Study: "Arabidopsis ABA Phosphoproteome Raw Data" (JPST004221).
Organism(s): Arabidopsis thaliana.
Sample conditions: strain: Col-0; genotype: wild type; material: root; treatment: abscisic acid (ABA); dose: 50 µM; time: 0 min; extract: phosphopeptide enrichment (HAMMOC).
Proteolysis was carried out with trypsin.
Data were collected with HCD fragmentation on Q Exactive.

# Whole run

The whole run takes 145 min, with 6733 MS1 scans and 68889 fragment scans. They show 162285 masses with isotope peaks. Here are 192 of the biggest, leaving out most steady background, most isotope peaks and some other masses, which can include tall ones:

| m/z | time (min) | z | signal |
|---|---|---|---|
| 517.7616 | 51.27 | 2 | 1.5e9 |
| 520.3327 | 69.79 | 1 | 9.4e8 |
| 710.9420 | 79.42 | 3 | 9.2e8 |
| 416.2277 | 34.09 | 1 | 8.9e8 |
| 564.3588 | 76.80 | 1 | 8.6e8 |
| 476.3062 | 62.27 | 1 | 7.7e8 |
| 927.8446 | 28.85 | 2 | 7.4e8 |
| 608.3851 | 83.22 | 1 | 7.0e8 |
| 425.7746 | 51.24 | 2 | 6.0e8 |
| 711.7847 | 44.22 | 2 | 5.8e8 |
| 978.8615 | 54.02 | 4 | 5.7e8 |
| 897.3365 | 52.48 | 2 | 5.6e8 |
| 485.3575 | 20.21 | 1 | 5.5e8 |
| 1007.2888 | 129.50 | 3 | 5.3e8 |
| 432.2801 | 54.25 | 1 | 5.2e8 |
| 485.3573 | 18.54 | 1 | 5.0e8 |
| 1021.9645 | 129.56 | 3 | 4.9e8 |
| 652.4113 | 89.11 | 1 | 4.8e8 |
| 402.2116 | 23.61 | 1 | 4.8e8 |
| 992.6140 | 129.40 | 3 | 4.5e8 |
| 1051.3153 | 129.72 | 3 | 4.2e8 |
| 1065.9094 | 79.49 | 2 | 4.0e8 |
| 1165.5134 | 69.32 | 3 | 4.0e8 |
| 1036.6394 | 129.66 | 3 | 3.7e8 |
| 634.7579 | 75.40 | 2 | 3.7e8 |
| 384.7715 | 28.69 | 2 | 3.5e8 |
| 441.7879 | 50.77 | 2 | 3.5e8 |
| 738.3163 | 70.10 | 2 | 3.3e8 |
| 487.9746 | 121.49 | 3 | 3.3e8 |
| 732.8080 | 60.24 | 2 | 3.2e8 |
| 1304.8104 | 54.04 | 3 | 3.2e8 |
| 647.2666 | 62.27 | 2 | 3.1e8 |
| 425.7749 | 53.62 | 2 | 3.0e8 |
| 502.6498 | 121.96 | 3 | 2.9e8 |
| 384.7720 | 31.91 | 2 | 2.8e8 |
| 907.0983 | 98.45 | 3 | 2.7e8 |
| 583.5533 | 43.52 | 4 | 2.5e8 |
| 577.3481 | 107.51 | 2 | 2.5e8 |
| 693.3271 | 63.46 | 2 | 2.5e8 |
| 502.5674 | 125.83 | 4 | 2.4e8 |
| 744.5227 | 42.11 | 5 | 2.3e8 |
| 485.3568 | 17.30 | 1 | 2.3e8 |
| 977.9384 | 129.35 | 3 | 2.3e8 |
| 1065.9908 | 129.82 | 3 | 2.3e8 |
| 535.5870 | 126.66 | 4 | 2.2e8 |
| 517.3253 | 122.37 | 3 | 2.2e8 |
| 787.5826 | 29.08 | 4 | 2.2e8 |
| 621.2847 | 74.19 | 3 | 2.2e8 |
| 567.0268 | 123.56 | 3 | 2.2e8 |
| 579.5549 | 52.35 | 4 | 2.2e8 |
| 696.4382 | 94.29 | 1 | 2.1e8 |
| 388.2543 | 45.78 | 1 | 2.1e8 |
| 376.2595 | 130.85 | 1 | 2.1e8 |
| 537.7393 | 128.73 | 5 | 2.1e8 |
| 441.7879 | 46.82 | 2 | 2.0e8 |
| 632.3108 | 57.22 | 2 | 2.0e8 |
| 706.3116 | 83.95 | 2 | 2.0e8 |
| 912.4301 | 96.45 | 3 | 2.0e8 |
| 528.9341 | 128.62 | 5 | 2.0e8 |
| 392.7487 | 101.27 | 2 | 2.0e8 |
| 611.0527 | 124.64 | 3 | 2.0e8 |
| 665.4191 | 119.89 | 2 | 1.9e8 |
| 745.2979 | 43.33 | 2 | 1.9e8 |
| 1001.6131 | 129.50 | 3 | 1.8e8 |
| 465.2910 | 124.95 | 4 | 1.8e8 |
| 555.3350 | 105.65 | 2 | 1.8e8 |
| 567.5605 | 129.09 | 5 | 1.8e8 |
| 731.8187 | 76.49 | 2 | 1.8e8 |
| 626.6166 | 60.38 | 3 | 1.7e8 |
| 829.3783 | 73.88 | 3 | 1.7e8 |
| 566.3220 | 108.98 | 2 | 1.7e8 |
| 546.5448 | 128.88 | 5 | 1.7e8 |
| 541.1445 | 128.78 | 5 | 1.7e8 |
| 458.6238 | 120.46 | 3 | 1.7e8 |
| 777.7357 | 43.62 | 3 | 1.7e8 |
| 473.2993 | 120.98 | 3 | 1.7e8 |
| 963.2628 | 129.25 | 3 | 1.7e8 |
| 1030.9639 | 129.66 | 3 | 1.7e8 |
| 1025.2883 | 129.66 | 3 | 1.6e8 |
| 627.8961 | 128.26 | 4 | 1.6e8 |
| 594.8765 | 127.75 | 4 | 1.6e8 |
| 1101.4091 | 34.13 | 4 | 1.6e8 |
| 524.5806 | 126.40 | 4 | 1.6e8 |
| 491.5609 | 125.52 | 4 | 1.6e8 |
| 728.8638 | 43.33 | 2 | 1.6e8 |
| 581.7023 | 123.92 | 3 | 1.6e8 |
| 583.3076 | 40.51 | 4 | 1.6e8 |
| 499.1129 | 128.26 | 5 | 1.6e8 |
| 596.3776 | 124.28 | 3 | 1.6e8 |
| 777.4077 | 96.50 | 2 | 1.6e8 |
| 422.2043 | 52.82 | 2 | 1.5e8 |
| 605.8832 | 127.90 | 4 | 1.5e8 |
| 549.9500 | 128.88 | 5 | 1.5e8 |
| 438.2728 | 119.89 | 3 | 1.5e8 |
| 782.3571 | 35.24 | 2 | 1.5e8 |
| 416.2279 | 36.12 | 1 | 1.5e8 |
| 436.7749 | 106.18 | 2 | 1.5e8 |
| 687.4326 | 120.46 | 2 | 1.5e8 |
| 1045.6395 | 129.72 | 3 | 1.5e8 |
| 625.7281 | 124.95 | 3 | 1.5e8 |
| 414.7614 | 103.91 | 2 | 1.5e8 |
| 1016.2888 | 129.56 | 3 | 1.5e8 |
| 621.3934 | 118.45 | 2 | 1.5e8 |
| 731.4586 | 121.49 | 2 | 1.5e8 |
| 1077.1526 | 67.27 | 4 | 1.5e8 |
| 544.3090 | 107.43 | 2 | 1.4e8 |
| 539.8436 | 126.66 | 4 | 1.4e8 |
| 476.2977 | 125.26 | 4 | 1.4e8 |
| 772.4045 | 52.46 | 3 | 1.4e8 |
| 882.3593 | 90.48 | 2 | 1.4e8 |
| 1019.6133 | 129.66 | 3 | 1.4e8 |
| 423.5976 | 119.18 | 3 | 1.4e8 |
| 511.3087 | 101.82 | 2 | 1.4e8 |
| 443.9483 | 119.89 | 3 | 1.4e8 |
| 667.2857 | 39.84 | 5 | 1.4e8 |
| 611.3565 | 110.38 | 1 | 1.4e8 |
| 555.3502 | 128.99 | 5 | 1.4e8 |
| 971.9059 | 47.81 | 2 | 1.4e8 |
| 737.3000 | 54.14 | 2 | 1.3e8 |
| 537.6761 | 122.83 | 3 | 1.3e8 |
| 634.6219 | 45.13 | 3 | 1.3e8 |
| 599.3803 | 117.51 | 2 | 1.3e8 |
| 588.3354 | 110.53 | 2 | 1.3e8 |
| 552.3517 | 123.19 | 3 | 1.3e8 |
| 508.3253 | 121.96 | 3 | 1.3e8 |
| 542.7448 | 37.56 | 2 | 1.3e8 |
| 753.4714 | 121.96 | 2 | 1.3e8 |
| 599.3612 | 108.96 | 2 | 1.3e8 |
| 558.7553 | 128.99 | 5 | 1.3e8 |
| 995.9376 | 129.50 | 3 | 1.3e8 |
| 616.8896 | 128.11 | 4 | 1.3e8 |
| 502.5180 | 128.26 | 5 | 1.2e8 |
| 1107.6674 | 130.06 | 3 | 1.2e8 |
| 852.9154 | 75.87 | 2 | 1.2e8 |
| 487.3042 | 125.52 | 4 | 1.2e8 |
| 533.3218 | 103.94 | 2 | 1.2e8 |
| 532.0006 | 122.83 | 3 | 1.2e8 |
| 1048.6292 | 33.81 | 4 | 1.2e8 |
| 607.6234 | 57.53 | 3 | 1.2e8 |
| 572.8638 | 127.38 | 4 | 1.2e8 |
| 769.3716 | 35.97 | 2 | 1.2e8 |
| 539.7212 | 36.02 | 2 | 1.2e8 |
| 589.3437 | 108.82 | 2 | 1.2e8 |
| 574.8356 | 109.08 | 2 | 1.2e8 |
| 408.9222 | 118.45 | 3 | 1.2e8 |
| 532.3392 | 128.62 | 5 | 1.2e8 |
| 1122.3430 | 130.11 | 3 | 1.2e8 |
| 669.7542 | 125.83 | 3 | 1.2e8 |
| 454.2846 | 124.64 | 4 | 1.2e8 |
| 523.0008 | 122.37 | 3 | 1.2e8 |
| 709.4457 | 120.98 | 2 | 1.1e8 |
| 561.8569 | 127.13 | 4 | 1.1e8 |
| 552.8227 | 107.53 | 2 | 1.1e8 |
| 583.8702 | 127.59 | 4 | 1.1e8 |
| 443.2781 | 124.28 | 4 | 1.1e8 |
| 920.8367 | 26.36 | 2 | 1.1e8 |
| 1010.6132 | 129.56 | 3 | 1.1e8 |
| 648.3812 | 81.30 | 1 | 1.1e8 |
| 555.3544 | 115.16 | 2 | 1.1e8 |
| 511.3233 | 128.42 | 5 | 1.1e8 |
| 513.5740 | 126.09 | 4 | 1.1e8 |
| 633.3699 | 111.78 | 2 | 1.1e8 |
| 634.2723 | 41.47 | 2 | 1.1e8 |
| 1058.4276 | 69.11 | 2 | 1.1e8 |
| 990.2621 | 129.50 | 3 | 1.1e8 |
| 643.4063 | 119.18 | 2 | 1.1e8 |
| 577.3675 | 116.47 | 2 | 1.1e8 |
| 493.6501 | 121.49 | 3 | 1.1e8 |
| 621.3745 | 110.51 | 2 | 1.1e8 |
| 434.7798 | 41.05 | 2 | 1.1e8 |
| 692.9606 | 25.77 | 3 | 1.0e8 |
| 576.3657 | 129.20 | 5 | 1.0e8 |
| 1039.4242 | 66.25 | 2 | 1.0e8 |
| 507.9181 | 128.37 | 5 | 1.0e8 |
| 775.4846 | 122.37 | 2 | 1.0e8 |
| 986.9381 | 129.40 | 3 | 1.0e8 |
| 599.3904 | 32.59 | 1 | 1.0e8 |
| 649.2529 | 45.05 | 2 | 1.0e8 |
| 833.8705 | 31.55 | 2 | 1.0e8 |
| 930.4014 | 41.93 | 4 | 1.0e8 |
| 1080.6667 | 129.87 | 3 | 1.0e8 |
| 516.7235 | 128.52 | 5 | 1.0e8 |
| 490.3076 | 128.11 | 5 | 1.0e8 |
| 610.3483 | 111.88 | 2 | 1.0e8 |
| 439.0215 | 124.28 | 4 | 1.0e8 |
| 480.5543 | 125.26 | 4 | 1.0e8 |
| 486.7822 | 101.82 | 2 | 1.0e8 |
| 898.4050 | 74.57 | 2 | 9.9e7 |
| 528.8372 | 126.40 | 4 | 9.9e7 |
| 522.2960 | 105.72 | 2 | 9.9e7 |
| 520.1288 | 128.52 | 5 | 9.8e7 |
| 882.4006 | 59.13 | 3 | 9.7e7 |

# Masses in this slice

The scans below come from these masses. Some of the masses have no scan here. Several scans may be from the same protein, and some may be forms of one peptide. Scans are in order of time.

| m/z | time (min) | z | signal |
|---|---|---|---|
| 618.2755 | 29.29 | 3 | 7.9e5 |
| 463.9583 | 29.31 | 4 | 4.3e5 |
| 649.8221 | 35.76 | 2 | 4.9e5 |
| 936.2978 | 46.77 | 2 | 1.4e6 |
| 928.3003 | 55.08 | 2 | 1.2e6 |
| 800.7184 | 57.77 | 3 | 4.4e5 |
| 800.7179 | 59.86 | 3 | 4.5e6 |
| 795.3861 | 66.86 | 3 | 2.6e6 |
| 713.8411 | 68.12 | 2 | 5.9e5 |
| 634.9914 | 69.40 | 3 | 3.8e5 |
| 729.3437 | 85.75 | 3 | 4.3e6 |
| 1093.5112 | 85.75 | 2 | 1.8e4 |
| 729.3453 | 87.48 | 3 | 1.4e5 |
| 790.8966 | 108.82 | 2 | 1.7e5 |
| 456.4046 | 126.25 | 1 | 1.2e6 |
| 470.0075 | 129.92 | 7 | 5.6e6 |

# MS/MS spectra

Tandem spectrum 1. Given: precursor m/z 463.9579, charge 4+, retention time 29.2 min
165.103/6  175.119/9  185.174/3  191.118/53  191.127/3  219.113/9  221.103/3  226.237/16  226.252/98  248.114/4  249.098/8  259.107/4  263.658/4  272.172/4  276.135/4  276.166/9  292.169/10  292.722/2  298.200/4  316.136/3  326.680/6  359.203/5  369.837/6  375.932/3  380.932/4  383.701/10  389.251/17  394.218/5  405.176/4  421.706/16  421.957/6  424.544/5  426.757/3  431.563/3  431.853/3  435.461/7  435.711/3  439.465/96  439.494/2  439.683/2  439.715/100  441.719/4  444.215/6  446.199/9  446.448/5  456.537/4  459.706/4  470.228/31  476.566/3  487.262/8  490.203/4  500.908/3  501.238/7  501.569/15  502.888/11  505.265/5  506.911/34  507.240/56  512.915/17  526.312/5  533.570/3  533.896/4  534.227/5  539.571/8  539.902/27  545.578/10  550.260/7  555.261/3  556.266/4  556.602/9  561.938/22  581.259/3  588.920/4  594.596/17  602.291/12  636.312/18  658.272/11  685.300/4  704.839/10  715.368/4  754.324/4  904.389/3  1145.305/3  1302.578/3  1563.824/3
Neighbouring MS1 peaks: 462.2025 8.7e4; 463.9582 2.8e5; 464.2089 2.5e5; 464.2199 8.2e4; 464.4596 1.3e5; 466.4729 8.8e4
Marked peaks: y1 (175.119), y2 (276.166), y3 (389.251), y4 (526.312), y4^2 (263.658), y5^2 (292.169), y8^2 (490.203), y9^3 (369.837), y11^2 (685.300), y12^3 (502.888), y13^3 (545.578), y14^3 (594.596), y14^4 (446.199), b2 (219.113), y6-H3PO4^2 (326.680), y7-H3PO4^2 (383.701), y9-H3PO4^2 (505.265), y11-H3PO4^2 (636.312), y12-H3PO4^2 (704.839), a2 (191.118), p-H3PO4^4 (439.465), p-NH3^4 (459.706), p-H3PO4^4 M+1 (439.715), y14^4 M+1 (446.448)
Rank 1: AFQHFDKDNS[+79.9663]GHITR [secure, 99%]

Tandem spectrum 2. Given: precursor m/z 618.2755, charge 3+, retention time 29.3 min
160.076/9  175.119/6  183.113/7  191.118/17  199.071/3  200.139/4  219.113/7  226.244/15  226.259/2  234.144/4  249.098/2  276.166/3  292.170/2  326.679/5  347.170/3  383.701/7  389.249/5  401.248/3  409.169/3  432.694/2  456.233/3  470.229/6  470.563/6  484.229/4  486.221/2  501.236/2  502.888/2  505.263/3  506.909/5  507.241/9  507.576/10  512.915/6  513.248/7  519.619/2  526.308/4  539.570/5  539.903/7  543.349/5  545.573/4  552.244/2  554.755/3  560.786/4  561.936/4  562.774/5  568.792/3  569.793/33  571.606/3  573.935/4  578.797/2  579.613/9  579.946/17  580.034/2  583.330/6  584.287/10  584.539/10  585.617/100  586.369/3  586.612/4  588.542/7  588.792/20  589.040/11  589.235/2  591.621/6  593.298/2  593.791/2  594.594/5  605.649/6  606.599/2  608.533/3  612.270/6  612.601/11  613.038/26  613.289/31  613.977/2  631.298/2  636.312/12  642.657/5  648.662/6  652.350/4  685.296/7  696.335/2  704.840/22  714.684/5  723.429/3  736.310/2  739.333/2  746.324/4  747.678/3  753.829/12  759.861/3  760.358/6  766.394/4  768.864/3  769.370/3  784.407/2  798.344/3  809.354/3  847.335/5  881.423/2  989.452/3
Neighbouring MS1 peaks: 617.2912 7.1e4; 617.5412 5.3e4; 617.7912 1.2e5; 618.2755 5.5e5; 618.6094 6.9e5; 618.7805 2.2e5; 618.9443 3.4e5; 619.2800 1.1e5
The same neutral mass as scan 1, at another charge and at about the same time. Shared peaks include scan 1's y2, y3, y4, y5^2, y11^2, y12^3, y13^3 and y14^3.
Marked peaks: y1 (175.119), y2 (276.166), y3 (389.249), y4 (526.308), y5 (583.330), y5^2 (292.170), y7^2 (432.694), y11^2 (685.296), y12^2 (753.829), y12^3 (502.888), y13^3 (545.573), y14^3 (594.594), b2 (219.113), b3 (347.170), b4 (484.229), b5 (631.298), b6 (746.324), b8 (989.452), b9^2 (552.244), y6-H3PO4 (652.350), y6-H3PO4^2 (326.679), y7-H3PO4 (766.394), y7-NH3 (847.335), y7-H3PO4^2 (383.701), y8-H3PO4 (881.423), y9-H3PO4^2 (505.263), y10-H3PO4^2 (562.774), y11-H3PO4^2 (636.312), y12-H3PO4^2 (704.840), y13-H3PO4^2 (768.864), b5-H2O (613.289), b8-H2O^2 (486.221), a2 (191.118), a4 (456.233), p-H3PO4^3 (585.617), p-H2O^3 (612.270), p-NH3^3 (612.601), y13-H3PO4^2 M+1 (769.370)
Rank 1: AFQHFDKDNS[+79.9663]GHITR [secure, 99%]

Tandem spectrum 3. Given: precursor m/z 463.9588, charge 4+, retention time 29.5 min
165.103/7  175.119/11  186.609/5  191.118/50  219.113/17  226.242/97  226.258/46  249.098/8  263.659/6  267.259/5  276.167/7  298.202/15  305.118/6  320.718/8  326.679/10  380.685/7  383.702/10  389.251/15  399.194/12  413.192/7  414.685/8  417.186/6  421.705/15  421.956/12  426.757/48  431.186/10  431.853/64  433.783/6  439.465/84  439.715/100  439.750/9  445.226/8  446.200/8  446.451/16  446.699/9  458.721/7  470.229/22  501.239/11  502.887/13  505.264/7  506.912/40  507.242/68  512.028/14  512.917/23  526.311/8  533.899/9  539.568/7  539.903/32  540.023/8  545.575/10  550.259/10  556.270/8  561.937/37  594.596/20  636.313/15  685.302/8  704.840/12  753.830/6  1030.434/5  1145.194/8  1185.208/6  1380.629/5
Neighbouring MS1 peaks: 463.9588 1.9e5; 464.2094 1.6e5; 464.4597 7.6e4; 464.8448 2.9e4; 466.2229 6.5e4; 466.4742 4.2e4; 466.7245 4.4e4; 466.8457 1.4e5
Same neutral mass as scan 2, at another charge and at about the same time. Recurring here: that scan's y2, y3, y4, y11^2, y12^2, y12^3, y13^3 and y14^3.
Marked peaks: y1 (175.119), y2 (276.167), y3 (389.251), y4 (526.311), y4^2 (263.659), y11^2 (685.302), y12^2 (753.830), y12^3 (502.887), y13^3 (545.575), y14^3 (594.596), y14^4 (446.200), b2 (219.113), y6-H3PO4^2 (326.679), y7-H3PO4^2 (383.702), y9-H3PO4^2 (505.264), y11-H3PO4^2 (636.313), y12-H3PO4^2 (704.840), a2 (191.118), p-H3PO4^4 (439.465), internal FQH (413.192), p-H3PO4^4 M+1 (439.715), y14^4 M+1 (446.451), y14^4 M+2 (446.699)
Rank 1: AFQHFDKDNS[+79.9663]GHITR [secure, 99%]

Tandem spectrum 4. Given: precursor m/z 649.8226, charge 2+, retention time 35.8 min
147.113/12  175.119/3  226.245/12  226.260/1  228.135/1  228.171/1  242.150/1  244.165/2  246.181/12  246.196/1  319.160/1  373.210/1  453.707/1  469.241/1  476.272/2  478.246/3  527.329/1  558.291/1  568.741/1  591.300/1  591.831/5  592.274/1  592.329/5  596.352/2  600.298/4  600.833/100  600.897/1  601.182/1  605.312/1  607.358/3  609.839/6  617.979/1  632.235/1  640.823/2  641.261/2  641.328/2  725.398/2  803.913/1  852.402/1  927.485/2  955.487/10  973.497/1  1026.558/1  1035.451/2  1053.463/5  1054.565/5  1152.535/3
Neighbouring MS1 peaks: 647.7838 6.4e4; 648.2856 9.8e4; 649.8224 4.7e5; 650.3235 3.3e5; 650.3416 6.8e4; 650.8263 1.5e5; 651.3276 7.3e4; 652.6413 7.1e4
Marked peaks: y1 (147.113), y2 (246.181), y4 (476.272), y5 (605.312), b5 (527.329), b9 (1053.463), b10 (1152.535), y2-H2O (228.171), b6-H3PO4 (596.352), b7-H3PO4 (725.398), b8-H2O^2 (453.707), b9-H3PO4 (955.487), b9-H2O (1035.451), b9-H3PO4^2 (478.246), p-H3PO4^2 (600.833)
Rank 1: LGSRLS[+79.9663]ETEVK [probable, 95%]

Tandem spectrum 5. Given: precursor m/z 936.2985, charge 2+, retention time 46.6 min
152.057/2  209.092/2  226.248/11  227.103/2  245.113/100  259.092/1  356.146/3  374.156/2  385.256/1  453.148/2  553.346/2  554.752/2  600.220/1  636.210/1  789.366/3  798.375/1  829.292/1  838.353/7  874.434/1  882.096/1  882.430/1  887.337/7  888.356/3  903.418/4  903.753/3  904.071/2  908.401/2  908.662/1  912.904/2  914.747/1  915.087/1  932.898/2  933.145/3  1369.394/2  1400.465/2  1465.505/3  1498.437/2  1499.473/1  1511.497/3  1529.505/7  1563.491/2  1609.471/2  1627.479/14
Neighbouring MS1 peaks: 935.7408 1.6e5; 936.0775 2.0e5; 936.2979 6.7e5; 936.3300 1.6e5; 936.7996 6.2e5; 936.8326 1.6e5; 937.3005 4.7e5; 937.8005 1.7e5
Marked peaks: y2 (245.113), y3 (374.156), b4 (453.148), b5 (600.220), b8 (829.292), b12 (1369.394), b13 (1498.437), b14 (1627.479), y2-H2O (227.103), y3-H2O (356.146), b13-H3PO4 (1400.465), b14-H3PO4 (1529.505), b14-CH4SO (1563.491), b14-H2O (1609.471), internal EE (259.092)
Rank 1: M[+15.9949]ASM[+15.9949]FGGDT[+79.9663]DDEEEPE [probable, 90%]

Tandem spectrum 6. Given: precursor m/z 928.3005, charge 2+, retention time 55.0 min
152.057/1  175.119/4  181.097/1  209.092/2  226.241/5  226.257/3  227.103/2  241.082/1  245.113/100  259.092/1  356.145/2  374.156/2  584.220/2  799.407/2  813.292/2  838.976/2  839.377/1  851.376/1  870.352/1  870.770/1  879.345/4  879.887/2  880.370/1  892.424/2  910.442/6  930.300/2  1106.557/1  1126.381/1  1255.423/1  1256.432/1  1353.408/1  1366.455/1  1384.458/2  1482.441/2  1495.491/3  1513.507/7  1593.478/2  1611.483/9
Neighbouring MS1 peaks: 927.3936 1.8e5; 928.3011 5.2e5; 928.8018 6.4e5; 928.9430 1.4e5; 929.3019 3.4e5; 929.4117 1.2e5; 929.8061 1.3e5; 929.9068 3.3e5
Marked peaks: y2 (245.113), y3 (374.156), b5 (584.220), b8 (813.292), b12 (1353.408), b13 (1482.441), b14 (1611.483), y2-H2O (227.103), y3-H2O (356.145), b9-CH4SO (930.300), b11-H3PO4 (1126.381), b12-H3PO4 (1255.423), b13-H3PO4 (1384.458), b14-H3PO4 (1513.507), b14-H2O (1593.478), internal EE-H2O (241.082), internal EE (259.092), b12-H3PO4 M+1 (1256.432)
Rank 1: MASM[+15.9949]FGGDT[+79.9663]DDEEEPE [uncertain, 50%]; or M[+15.9949]ASMFGGDT[+79.9663]DDEEEPE [uncertain, 40%]
Too few site-determining ions to place the modification firmly.

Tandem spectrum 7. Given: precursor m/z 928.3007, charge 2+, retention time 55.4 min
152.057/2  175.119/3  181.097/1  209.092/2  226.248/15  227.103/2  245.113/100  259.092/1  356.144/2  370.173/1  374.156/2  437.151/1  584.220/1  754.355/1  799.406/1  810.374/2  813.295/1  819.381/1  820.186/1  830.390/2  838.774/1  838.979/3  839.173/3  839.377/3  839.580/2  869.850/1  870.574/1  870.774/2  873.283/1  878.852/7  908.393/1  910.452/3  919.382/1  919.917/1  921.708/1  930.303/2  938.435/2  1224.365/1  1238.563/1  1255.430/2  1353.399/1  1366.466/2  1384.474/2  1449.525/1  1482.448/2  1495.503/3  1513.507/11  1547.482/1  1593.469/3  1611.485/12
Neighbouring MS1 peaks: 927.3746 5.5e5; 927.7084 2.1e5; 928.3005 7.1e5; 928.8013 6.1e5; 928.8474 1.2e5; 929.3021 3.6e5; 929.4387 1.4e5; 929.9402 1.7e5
Compared with scan 5, this peptide measures about 16.00 Da lighter. The peaks in common include scan 5's y2 and y3. Shifted by that mass: scan 5's b4 to 437.151, b5 to 584.220, b8 to 813.295, b12 to 1353.399, b13 to 1482.448.
Marked peaks: y2 (245.113), y3 (374.156), b4 (437.151), b5 (584.220), b8 (813.295), b11 (1224.365), b12 (1353.399), b13 (1482.448), b14 (1611.485), y2-H2O (227.103), y3-H2O (356.144), b9-CH4SO (930.303), b12-H3PO4 (1255.430), b13-H3PO4 (1384.474), b14-H3PO4 (1513.507), b14-CH4SO (1547.482), b14-H2O (1593.469), internal EE (259.092)
Rank 1: MASM[+15.9949]FGGDT[+79.9663]DDEEEPE [uncertain, 50%]; or M[+15.9949]ASMFGGDT[+79.9663]DDEEEPE [uncertain, 40%]
Too few site-determining ions to place the modification firmly.

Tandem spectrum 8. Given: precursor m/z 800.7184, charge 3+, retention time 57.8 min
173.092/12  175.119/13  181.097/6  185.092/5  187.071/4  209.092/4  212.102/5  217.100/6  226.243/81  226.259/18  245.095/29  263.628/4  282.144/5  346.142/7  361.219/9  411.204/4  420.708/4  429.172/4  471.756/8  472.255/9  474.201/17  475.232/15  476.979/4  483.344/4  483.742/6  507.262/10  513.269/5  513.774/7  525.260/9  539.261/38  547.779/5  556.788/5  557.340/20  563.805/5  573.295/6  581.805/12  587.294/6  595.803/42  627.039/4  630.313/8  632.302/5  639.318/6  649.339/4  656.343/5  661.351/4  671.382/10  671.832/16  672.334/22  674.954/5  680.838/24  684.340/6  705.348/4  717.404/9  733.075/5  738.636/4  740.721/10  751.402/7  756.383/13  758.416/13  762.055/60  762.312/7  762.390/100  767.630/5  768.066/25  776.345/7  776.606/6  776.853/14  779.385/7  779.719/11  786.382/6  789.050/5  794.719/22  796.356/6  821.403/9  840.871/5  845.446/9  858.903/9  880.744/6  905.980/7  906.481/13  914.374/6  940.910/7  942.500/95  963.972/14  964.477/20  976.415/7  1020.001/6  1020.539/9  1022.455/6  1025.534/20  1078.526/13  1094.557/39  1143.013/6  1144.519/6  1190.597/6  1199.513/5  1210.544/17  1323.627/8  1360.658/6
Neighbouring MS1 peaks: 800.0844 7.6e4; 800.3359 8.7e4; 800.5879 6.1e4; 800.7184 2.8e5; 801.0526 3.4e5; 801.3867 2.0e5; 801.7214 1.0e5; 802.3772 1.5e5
Marked peaks: y1 (175.119), y3 (361.219), y5 (557.340), y6 (671.382), y7 (758.416), y8 (845.446), y9 (942.500), y9^2 (471.756), y11 (1210.544), y12 (1323.627), y15^2 (858.903), y17^2 (963.972), y19^2 (1078.526), b2 (245.095), b3 (346.142), b4 (474.201), b6 (684.340), b7 (821.403), b7^2 (411.204), b8^2 (475.232), b9^2 (539.261), b10 (1190.597), b10^2 (595.803), b11^2 (639.318), y10-H3PO4 (1025.534), y10-H3PO4^2 (513.269), y11-H3PO4^2 (556.788), b2-CH4SO (181.097), b3-CH4SO (282.144), b10-NH3^2 (587.294), b11-H2O^2 (630.313), b12-H3PO4 (1360.658), b12-H3PO4^2 (680.838), a2 (217.100), a6 (656.343), p-CH4SO^3 (779.385), p-H2O^3 (794.719), internal PS (185.092), internal NP (212.102), internal PIHQQI (717.404), y9^2 M+1 (472.255), p-CH4SO^3 M+1 (779.719), y17^2 M+1 (964.477)
Rank 1: PM[+15.9949]TQPIHQQIST[+79.9663]PSSNPVSVR [secure, 98%]

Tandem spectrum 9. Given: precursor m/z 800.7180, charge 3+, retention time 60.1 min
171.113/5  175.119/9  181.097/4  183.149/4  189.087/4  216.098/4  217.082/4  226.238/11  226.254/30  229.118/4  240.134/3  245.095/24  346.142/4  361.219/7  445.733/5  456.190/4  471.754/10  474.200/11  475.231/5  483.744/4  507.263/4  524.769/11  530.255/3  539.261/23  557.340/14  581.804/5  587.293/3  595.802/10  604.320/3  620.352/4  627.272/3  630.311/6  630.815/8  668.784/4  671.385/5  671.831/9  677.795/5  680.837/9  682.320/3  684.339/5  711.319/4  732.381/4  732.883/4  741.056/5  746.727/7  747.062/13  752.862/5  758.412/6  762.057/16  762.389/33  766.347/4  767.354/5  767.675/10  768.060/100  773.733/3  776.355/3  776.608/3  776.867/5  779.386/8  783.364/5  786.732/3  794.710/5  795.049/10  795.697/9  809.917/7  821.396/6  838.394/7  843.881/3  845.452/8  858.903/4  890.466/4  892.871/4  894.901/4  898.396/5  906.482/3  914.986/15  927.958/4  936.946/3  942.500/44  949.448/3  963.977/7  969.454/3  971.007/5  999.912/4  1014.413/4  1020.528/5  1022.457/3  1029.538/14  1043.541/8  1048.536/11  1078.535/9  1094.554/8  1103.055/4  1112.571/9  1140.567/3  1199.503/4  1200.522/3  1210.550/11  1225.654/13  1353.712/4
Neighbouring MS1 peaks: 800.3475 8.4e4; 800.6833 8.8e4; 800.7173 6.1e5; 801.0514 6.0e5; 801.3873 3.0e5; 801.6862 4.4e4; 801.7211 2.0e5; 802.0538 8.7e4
Same precursor as scan 8, but 2 min later. A modification may sit on another residue here, which would move the fragments between the two sites. Shared peaks include scan 8's y7, y8, y9, y9^2, y11, y15^2, y17^2 and y19^2.
Marked peaks: y1 (175.119), y3 (361.219), y5 (557.340), y6 (671.385), y7 (758.412), y8 (845.452), y9 (942.500), y9^2 (471.754), y10 (1043.541), y11 (1210.550), y15^2 (858.903), y17^2 (963.977), y19^2 (1078.535), b2 (245.095), b3 (346.142), b4 (474.200), b6 (684.339), b7 (821.396), b8 (949.448), b8^2 (475.231), b9^2 (539.261), b10^2 (595.802), y11-H3PO4 (1112.571), y12-H3PO4 (1225.654), y13-H3PO4 (1353.712), y15-H3PO4^2 (809.917), y17-H3PO4^2 (914.986), y19-H3PO4^2 (1029.538), y20-H3PO4^2 (1103.055), b2-CH4SO (181.097), b4-H2O (456.190), b9-H2O^2 (530.255), b10-NH3^2 (587.293), b11-H3PO4^2 (630.311), b12-H3PO4^2 (680.837), p-H3PO4^3 (768.060), p-CH4SO^3 (779.386), p-H2O^3 (794.710), p-NH3^3 (795.049), internal IHQQ (507.263), internal PIHQQ (604.320), b11-H3PO4^2 M+1 (630.815)
Rank 1: PM[+15.9949]TQPIHQQIS[+79.9663]TPSSNPVSVR [probable, 95%]

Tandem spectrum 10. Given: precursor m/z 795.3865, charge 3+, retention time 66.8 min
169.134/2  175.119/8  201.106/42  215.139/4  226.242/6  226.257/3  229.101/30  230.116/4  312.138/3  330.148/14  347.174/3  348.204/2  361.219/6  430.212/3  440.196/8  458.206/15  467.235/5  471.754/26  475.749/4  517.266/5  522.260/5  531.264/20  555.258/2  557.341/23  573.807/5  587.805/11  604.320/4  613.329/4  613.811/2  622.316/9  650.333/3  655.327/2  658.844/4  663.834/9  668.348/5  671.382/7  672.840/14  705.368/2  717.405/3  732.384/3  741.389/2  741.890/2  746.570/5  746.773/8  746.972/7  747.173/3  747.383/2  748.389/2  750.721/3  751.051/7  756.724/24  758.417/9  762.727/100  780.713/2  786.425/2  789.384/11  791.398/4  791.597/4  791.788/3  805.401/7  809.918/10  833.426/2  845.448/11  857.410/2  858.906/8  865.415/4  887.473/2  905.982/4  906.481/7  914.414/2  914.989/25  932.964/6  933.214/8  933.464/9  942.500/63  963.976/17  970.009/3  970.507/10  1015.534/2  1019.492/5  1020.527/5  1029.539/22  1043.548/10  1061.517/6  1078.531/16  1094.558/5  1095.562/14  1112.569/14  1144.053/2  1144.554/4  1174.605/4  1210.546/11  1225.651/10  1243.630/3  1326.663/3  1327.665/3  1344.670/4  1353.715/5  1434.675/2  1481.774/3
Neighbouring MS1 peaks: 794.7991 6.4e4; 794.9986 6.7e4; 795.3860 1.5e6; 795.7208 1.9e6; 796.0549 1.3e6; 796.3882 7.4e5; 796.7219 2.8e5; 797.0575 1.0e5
Relative to scan 9, the neutral mass is about 15.99 Da lighter. The peaks in common include that scan's y8, y9, y9^2, y10, y11, y15^2, y17^2 and y19^2. Moved by the same mass: scan 9's b2 to 229.101, b3 to 330.148, b4 to 458.206, b6 to 668.348, b7 to 805.401.
Marked peaks: y1 (175.119), y3 (361.219), y5 (557.341), y6 (671.382), y7 (758.417), y8 (845.448), y9 (942.500), y9^2 (471.754), y10 (1043.548), y11 (1210.546), y15^2 (858.906), y17^2 (963.976), y19^2 (1078.531), y20^2 (1144.053), b2 (229.101), b3 (330.148), b4 (458.206), b5 (555.258), b6 (668.348), b7 (805.401), b8 (933.464), b8^2 (467.235), b9 (1061.517), b9^2 (531.264), b10 (1174.605), b10^2 (587.805), b16^2 (914.414), y7-NH3 (741.389), y11-H3PO4 (1112.569), y12-H3PO4 (1225.651), y12-H3PO4^2 (613.329), y13-H3PO4 (1353.715), y13-NH3 (1434.675), y14-H3PO4 (1481.774), y15-H3PO4^2 (809.918), y17-H3PO4^2 (914.989), y18-NH3^2 (1019.492), y19-H3PO4^2 (1029.539), b3-H2O (312.138), b4-H2O (440.196), b6-H2O (650.333), b9-H2O^2 (522.260), b11-H3PO4 (1243.630), b11-H3PO4^2 (622.316), b12-H3PO4 (1344.670), b12-H3PO4^2 (672.840), b16-H3PO4^2 (865.415), a2 (201.106), a4 (430.212), p-H3PO4^3 (762.727), p-H2O^3 (789.384), internal TQ (230.116), internal PIH (348.204), internal PIHQQ (604.320), internal PIHQQI (717.405), y20^2 M+1 (1144.554)
Rank 1: PMTQPIHQQIS[+79.9663]TPSSNPVSVR [secure, 98%]

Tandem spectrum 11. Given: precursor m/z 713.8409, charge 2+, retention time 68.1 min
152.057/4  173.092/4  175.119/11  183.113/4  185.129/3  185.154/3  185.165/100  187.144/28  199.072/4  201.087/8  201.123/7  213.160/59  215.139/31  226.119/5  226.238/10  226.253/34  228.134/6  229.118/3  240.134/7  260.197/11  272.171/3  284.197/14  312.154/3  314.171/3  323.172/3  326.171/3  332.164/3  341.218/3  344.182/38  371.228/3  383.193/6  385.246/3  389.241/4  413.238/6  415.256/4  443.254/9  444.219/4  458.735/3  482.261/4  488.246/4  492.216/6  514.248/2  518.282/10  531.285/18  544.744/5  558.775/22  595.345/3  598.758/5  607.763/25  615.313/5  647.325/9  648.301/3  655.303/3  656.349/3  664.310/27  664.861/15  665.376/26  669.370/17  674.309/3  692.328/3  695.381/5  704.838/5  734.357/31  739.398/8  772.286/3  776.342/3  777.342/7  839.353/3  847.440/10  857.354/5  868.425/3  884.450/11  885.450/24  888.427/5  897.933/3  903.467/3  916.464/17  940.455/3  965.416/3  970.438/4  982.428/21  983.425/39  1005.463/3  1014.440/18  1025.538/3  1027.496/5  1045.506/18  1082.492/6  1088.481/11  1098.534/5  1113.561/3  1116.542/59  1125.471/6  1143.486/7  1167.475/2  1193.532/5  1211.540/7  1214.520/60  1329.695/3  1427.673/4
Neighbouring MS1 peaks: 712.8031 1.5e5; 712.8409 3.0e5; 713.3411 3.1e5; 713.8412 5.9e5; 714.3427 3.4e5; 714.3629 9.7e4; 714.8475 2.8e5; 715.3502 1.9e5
Marked peaks: y2 (260.197), y3 (389.241), y4 (518.282), y5 (647.325), y6 (734.357), y7 (847.440), y8 (1014.440), y9 (1143.486), y10 (1214.520), y10^2 (607.763), y11^2 (664.310), b2 (213.160), b3 (284.197), b4 (413.238), b10 (1167.475), y3-H2O (371.228), y8-H3PO4 (916.464), y8-H3PO4^2 (458.735), y9-H3PO4 (1045.506), y9-H2O (1125.471), y10-H3PO4 (1116.542), y10-H3PO4^2 (558.775), y10-H2O^2 (598.758), y11-H3PO4^2 (615.313), y11-H2O^2 (655.303), b5-H3PO4 (482.261), b6-H3PO4 (595.345), b9-H3PO4 (940.455), a2 (185.165), a4 (385.246), p-H2O^2 (704.838), internal AE-CO (173.092), internal LS-H2O (183.113), internal IA (185.129), internal AE (201.087), internal LS (201.123), internal IAE (314.171)
Rank 1: VIAES[+79.9663]LSEEEIK [secure, 99%]

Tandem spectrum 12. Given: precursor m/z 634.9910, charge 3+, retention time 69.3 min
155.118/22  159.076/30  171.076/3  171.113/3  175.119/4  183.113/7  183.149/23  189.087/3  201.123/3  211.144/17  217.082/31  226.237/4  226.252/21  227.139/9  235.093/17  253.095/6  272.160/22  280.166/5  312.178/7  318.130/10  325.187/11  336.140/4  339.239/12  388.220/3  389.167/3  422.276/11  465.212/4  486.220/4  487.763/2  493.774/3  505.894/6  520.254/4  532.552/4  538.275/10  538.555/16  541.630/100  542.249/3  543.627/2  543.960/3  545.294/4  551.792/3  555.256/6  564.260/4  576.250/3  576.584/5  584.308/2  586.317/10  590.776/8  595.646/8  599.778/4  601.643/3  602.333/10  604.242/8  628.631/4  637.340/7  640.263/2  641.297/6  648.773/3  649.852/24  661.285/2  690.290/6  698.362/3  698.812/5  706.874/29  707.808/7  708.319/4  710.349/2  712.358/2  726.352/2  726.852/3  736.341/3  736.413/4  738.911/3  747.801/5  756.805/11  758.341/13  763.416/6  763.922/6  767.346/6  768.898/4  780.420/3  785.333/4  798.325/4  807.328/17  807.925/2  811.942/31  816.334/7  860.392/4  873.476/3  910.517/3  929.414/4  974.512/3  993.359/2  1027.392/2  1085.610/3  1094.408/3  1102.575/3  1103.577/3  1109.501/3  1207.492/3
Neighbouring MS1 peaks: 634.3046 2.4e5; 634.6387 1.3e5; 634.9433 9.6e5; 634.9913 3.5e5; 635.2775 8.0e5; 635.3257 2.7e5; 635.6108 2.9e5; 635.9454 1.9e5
Marked peaks: y1 (175.119), y2 (312.178), y4 (538.275), y5 (637.340), y6 (736.413), y7 (873.476), y8 (974.512), y8^2 (487.763), y9 (1102.575), y9^2 (551.792), y11^2 (649.852), y12^2 (706.874), y13^2 (763.416), y14^2 (811.942), y14^3 (541.630), y12-NH3^2 (698.362), b2-H3PO4 (183.113), b3-H3PO4 (280.166), a2 (253.095), p-H3PO4^3 (602.333), internal PIN (325.187), y13^2 M+1 (763.922), y9 M+1 (1103.577)
Rank 1: S[+79.9663]IPINPVQTHVVPEHR [secure, 99%]

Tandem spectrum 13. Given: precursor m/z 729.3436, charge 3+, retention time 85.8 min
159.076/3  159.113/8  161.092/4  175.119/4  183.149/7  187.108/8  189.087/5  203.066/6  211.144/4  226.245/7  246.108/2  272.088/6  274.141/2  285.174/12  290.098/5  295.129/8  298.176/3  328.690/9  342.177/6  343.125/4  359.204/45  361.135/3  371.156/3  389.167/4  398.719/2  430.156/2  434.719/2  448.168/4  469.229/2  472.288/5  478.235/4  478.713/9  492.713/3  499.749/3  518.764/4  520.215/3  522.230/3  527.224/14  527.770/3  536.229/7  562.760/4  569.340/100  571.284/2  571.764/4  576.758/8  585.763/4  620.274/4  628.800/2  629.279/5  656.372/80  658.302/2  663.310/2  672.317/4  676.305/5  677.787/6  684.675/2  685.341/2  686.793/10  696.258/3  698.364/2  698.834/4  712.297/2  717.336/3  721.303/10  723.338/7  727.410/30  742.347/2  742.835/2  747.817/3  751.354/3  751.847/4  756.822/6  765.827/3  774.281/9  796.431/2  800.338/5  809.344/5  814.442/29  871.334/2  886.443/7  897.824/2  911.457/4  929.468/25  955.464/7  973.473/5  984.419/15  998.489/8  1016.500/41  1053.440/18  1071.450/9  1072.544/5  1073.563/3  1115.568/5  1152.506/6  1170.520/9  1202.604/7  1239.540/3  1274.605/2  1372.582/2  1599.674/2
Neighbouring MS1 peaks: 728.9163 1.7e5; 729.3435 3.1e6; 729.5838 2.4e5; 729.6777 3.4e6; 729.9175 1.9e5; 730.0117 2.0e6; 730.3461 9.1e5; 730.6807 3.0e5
Marked peaks: y1 (175.119), y3 (359.204), y4 (472.288), y5 (569.340), y5^2 (285.174), y6 (656.372), y6^2 (328.690), y7 (727.410), y8 (814.442), y9 (929.468), y10 (1016.500), y11 (1115.568), y12 (1202.604), b2 (189.087), b6 (774.281), b7 (871.334), b8 (984.419), b8^2 (492.713), b9 (1071.450), b9^2 (536.229), b10 (1170.520), b10^2 (585.763), b11^2 (629.279), b12 (1372.582), b12^2 (686.793), b14^2 (765.827), b15^2 (809.344), y3-NH3 (342.177), y8-H2O (796.431), y8-H2O^2 (398.719), y9-H2O (911.457), y10-H2O (998.489), y10-H2O^2 (499.749), y14-NH3^2 (698.364), b6-H3PO4 (676.305), b8-H3PO4 (886.443), b9-H3PO4 (973.473), b9-H2O (1053.440), b9-H2O^2 (527.224), b10-H3PO4 (1072.544), b10-H2O (1152.506), b10-H2O^2 (576.758), b11-H2O (1239.540), b11-H2O^2 (620.274), b12-H3PO4 (1274.605), b12-H2O^2 (677.787), b13-H2O^2 (721.303), b14-H2O^2 (756.822), b15-H2O (1599.674), b15-H2O^2 (800.338), a2 (161.092), p-H2O^3 (723.338), internal SA (159.076), internal SV-CO (159.113), internal PL-CO (183.149), internal SV (187.108), internal SD (203.066), internal PL (211.144), internal SAS (246.108), internal SDS-H2O (272.088), internal SVS (274.141), internal SDS (290.098), internal PLS (298.176), internal SDSA (361.135), internal SVSD (389.167)
Rank 1: TSS[+79.9663]FRDPLSVSDSASPIPSR [probable, 85%]; or TS[+79.9663]SFRDPLSVSDSASPIPSR [outside chance, 5%]
Too few site-determining ions to place the modification firmly.

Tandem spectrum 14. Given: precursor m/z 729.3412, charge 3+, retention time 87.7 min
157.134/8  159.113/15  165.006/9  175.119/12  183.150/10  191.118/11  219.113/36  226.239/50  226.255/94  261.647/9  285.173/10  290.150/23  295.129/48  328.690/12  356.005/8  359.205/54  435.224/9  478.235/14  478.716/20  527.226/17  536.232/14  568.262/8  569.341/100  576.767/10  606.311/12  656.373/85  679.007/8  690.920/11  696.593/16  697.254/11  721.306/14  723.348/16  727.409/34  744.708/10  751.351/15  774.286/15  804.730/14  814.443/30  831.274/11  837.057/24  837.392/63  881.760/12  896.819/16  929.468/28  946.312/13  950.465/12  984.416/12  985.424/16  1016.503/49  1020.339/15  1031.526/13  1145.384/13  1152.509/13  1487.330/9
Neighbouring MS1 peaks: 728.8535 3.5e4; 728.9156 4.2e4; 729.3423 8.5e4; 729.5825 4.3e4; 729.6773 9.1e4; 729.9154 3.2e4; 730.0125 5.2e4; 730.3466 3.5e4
The same precursor as scan 13, but 2 min later. A modification may sit on another residue here, which would move the fragments between the two sites. The peaks in common include that scan's y5, y5^2, y6, y6^2, y7, y8, y9 and y10.
Marked peaks: y1 (175.119), y3 (359.205), y5 (569.341), y5^2 (285.173), y6 (656.373), y6^2 (328.690), y7 (727.409), y8 (814.443), y9 (929.468), y10 (1016.503), b6 (774.286), b8 (984.416), b9^2 (536.232), b9-H2O^2 (527.226), b10-H2O (1152.509), b13-H2O^2 (721.306), p-H2O^3 (723.348)
Rank 1: TS[+79.9663]SFRDPLSVSDSASPIPSR [uncertain, 55%]; or TSS[+79.9663]FRDPLSVSDSASPIPSR [outside chance, 30%]; or T[+79.9663]SSFRDPLSVSDSASPIPSR [outside chance, 15%]
Too few site-determining ions to place the modification firmly.

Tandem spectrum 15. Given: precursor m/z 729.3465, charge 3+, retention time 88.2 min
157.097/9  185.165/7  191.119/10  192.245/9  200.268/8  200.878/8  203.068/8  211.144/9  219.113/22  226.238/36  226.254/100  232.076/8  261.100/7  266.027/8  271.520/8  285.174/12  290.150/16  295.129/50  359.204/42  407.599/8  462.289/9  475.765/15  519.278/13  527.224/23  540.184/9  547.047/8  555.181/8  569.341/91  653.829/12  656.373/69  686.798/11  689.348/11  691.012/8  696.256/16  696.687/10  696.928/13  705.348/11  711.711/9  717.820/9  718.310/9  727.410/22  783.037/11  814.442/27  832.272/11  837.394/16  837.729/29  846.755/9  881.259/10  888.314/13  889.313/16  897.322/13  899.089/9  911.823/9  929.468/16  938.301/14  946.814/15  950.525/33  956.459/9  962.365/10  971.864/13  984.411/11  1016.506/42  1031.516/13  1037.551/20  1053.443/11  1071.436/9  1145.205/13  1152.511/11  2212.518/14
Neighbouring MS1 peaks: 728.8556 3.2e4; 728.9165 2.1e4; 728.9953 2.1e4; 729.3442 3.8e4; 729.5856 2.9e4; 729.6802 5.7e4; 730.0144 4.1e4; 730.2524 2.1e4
Marked peaks: y3 (359.204), y5 (569.341), y5^2 (285.174), y6 (656.373), y7 (727.410), y8 (814.442), y9 (929.468), y10 (1016.506), b8 (984.411), b12^2 (686.798), b9-H2O (1053.443), b9-H2O^2 (527.224), b10-H2O (1152.511), p-H3PO4^3 (696.687)
Rank 1: TS[+79.9663]SFRDPLSVSDSASPIPSR [uncertain, 45%]; or T[+79.9663]SSFRDPLSVSDSASPIPSR [outside chance, 25%]; or TSS[+79.9663]FRDPLSVSDSASPIPSR [outside chance, 20%]
Too few site-determining ions to place the modification firmly.

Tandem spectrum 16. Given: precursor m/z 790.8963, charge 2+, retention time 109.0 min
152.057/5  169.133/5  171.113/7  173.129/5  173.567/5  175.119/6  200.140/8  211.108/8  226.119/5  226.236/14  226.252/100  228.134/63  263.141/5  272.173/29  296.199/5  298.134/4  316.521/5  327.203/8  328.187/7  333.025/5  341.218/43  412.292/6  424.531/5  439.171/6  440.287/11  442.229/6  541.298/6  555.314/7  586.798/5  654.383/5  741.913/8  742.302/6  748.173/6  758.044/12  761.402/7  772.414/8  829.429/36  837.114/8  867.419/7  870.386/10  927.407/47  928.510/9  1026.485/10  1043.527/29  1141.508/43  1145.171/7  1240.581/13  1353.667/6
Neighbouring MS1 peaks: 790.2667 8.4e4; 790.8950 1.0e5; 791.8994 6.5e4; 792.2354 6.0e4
Marked peaks: y1 (175.119), y2 (272.173), y3 (439.171), y8 (870.386), y9 (927.407), y10 (1026.485), y11 (1141.508), y12 (1240.581), y13 (1353.667), b2 (228.134), b3 (341.218), b4 (440.287), b5 (555.314), b6 (654.383), y8-H3PO4 (772.414), y9-H3PO4 (829.429), y10-H3PO4 (928.510), y11-H3PO4 (1043.527), b2-NH3 (211.108), a2 (200.140), a4 (412.292), p-H3PO4^2 (741.913), internal GL (171.113), internal NLV (327.203), internal LVD (328.187), internal NLVD (442.229)
Rank 1: INLVDVGGGGLFS[+79.9663]PR [secure, 99%]

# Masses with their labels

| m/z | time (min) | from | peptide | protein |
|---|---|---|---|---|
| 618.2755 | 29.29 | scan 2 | AFQHFDKDNS[+79.9663]GHITR | CPK21 |
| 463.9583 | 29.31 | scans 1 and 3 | AFQHFDKDNS[+79.9663]GHITR | CPK21 |
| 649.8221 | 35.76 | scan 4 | LGSRLS[+79.9663]ETEVK | CPK21 |
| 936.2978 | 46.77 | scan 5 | M[+15.9949]ASM[+15.9949]FGGDT[+79.9663]DDEEEPE | hypothetical protein (A0A7G2FN03) |
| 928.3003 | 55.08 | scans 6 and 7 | MASM[+15.9949]FGGDT[+79.9663]DDEEEPE (site uncertain) | hypothetical protein (A0A7G2FN03) |
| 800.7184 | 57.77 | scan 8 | PM[+15.9949]TQPIHQQIST[+79.9663]PSSNPVSVR | CPK21 |
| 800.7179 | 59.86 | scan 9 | PM[+15.9949]TQPIHQQIS[+79.9663]TPSSNPVSVR | CPK21 |
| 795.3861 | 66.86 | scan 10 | PMTQPIHQQIS[+79.9663]TPSSNPVSVR | CPK21 |
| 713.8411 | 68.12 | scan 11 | VIAES[+79.9663]LSEEEIK | CPK21 (or a close relative) |
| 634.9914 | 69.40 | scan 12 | S[+79.9663]IPINPVQTHVVPEHR | CPK21 |
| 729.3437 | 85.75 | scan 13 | TSS[+79.9663]FRDPLSVSDSASPIPSR (site uncertain) | hypothetical protein (A0A7G2FN03) |
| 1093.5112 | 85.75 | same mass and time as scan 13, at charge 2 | TSS[+79.9663]FRDPLSVSDSASPIPSR (site uncertain) | hypothetical protein (A0A7G2FN03) |
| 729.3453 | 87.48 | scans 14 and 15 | TS[+79.9663]SFRDPLSVSDSASPIPSR (site uncertain) | hypothetical protein (A0A7G2FN03) |
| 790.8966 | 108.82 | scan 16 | INLVDVGGGGLFS[+79.9663]PR | hypothetical protein (A0A7G2FN03) |
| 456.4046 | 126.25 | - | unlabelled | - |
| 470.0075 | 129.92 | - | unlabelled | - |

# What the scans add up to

- Scans 1, 2, 3, 4, 8, 9, 10, 11 and 12: 5 peptides of Calcium-dependent protein kinase 21 (CPK21, Q9ZSA2). These scans cover residues 19-34, 43-63, 372-383, 412-422 and 460-474 of its 531 residues. 1 of the peptides could also come from a close relative.
- Scans 5, 6, 7, 13, 14, 15 and 16: 3 peptides of hypothetical protein (AT9943_LOCUS23186, A0A7G2FN03). These scans cover residues 63-82, 813-827 and 1587-1602 of its 1602 residues.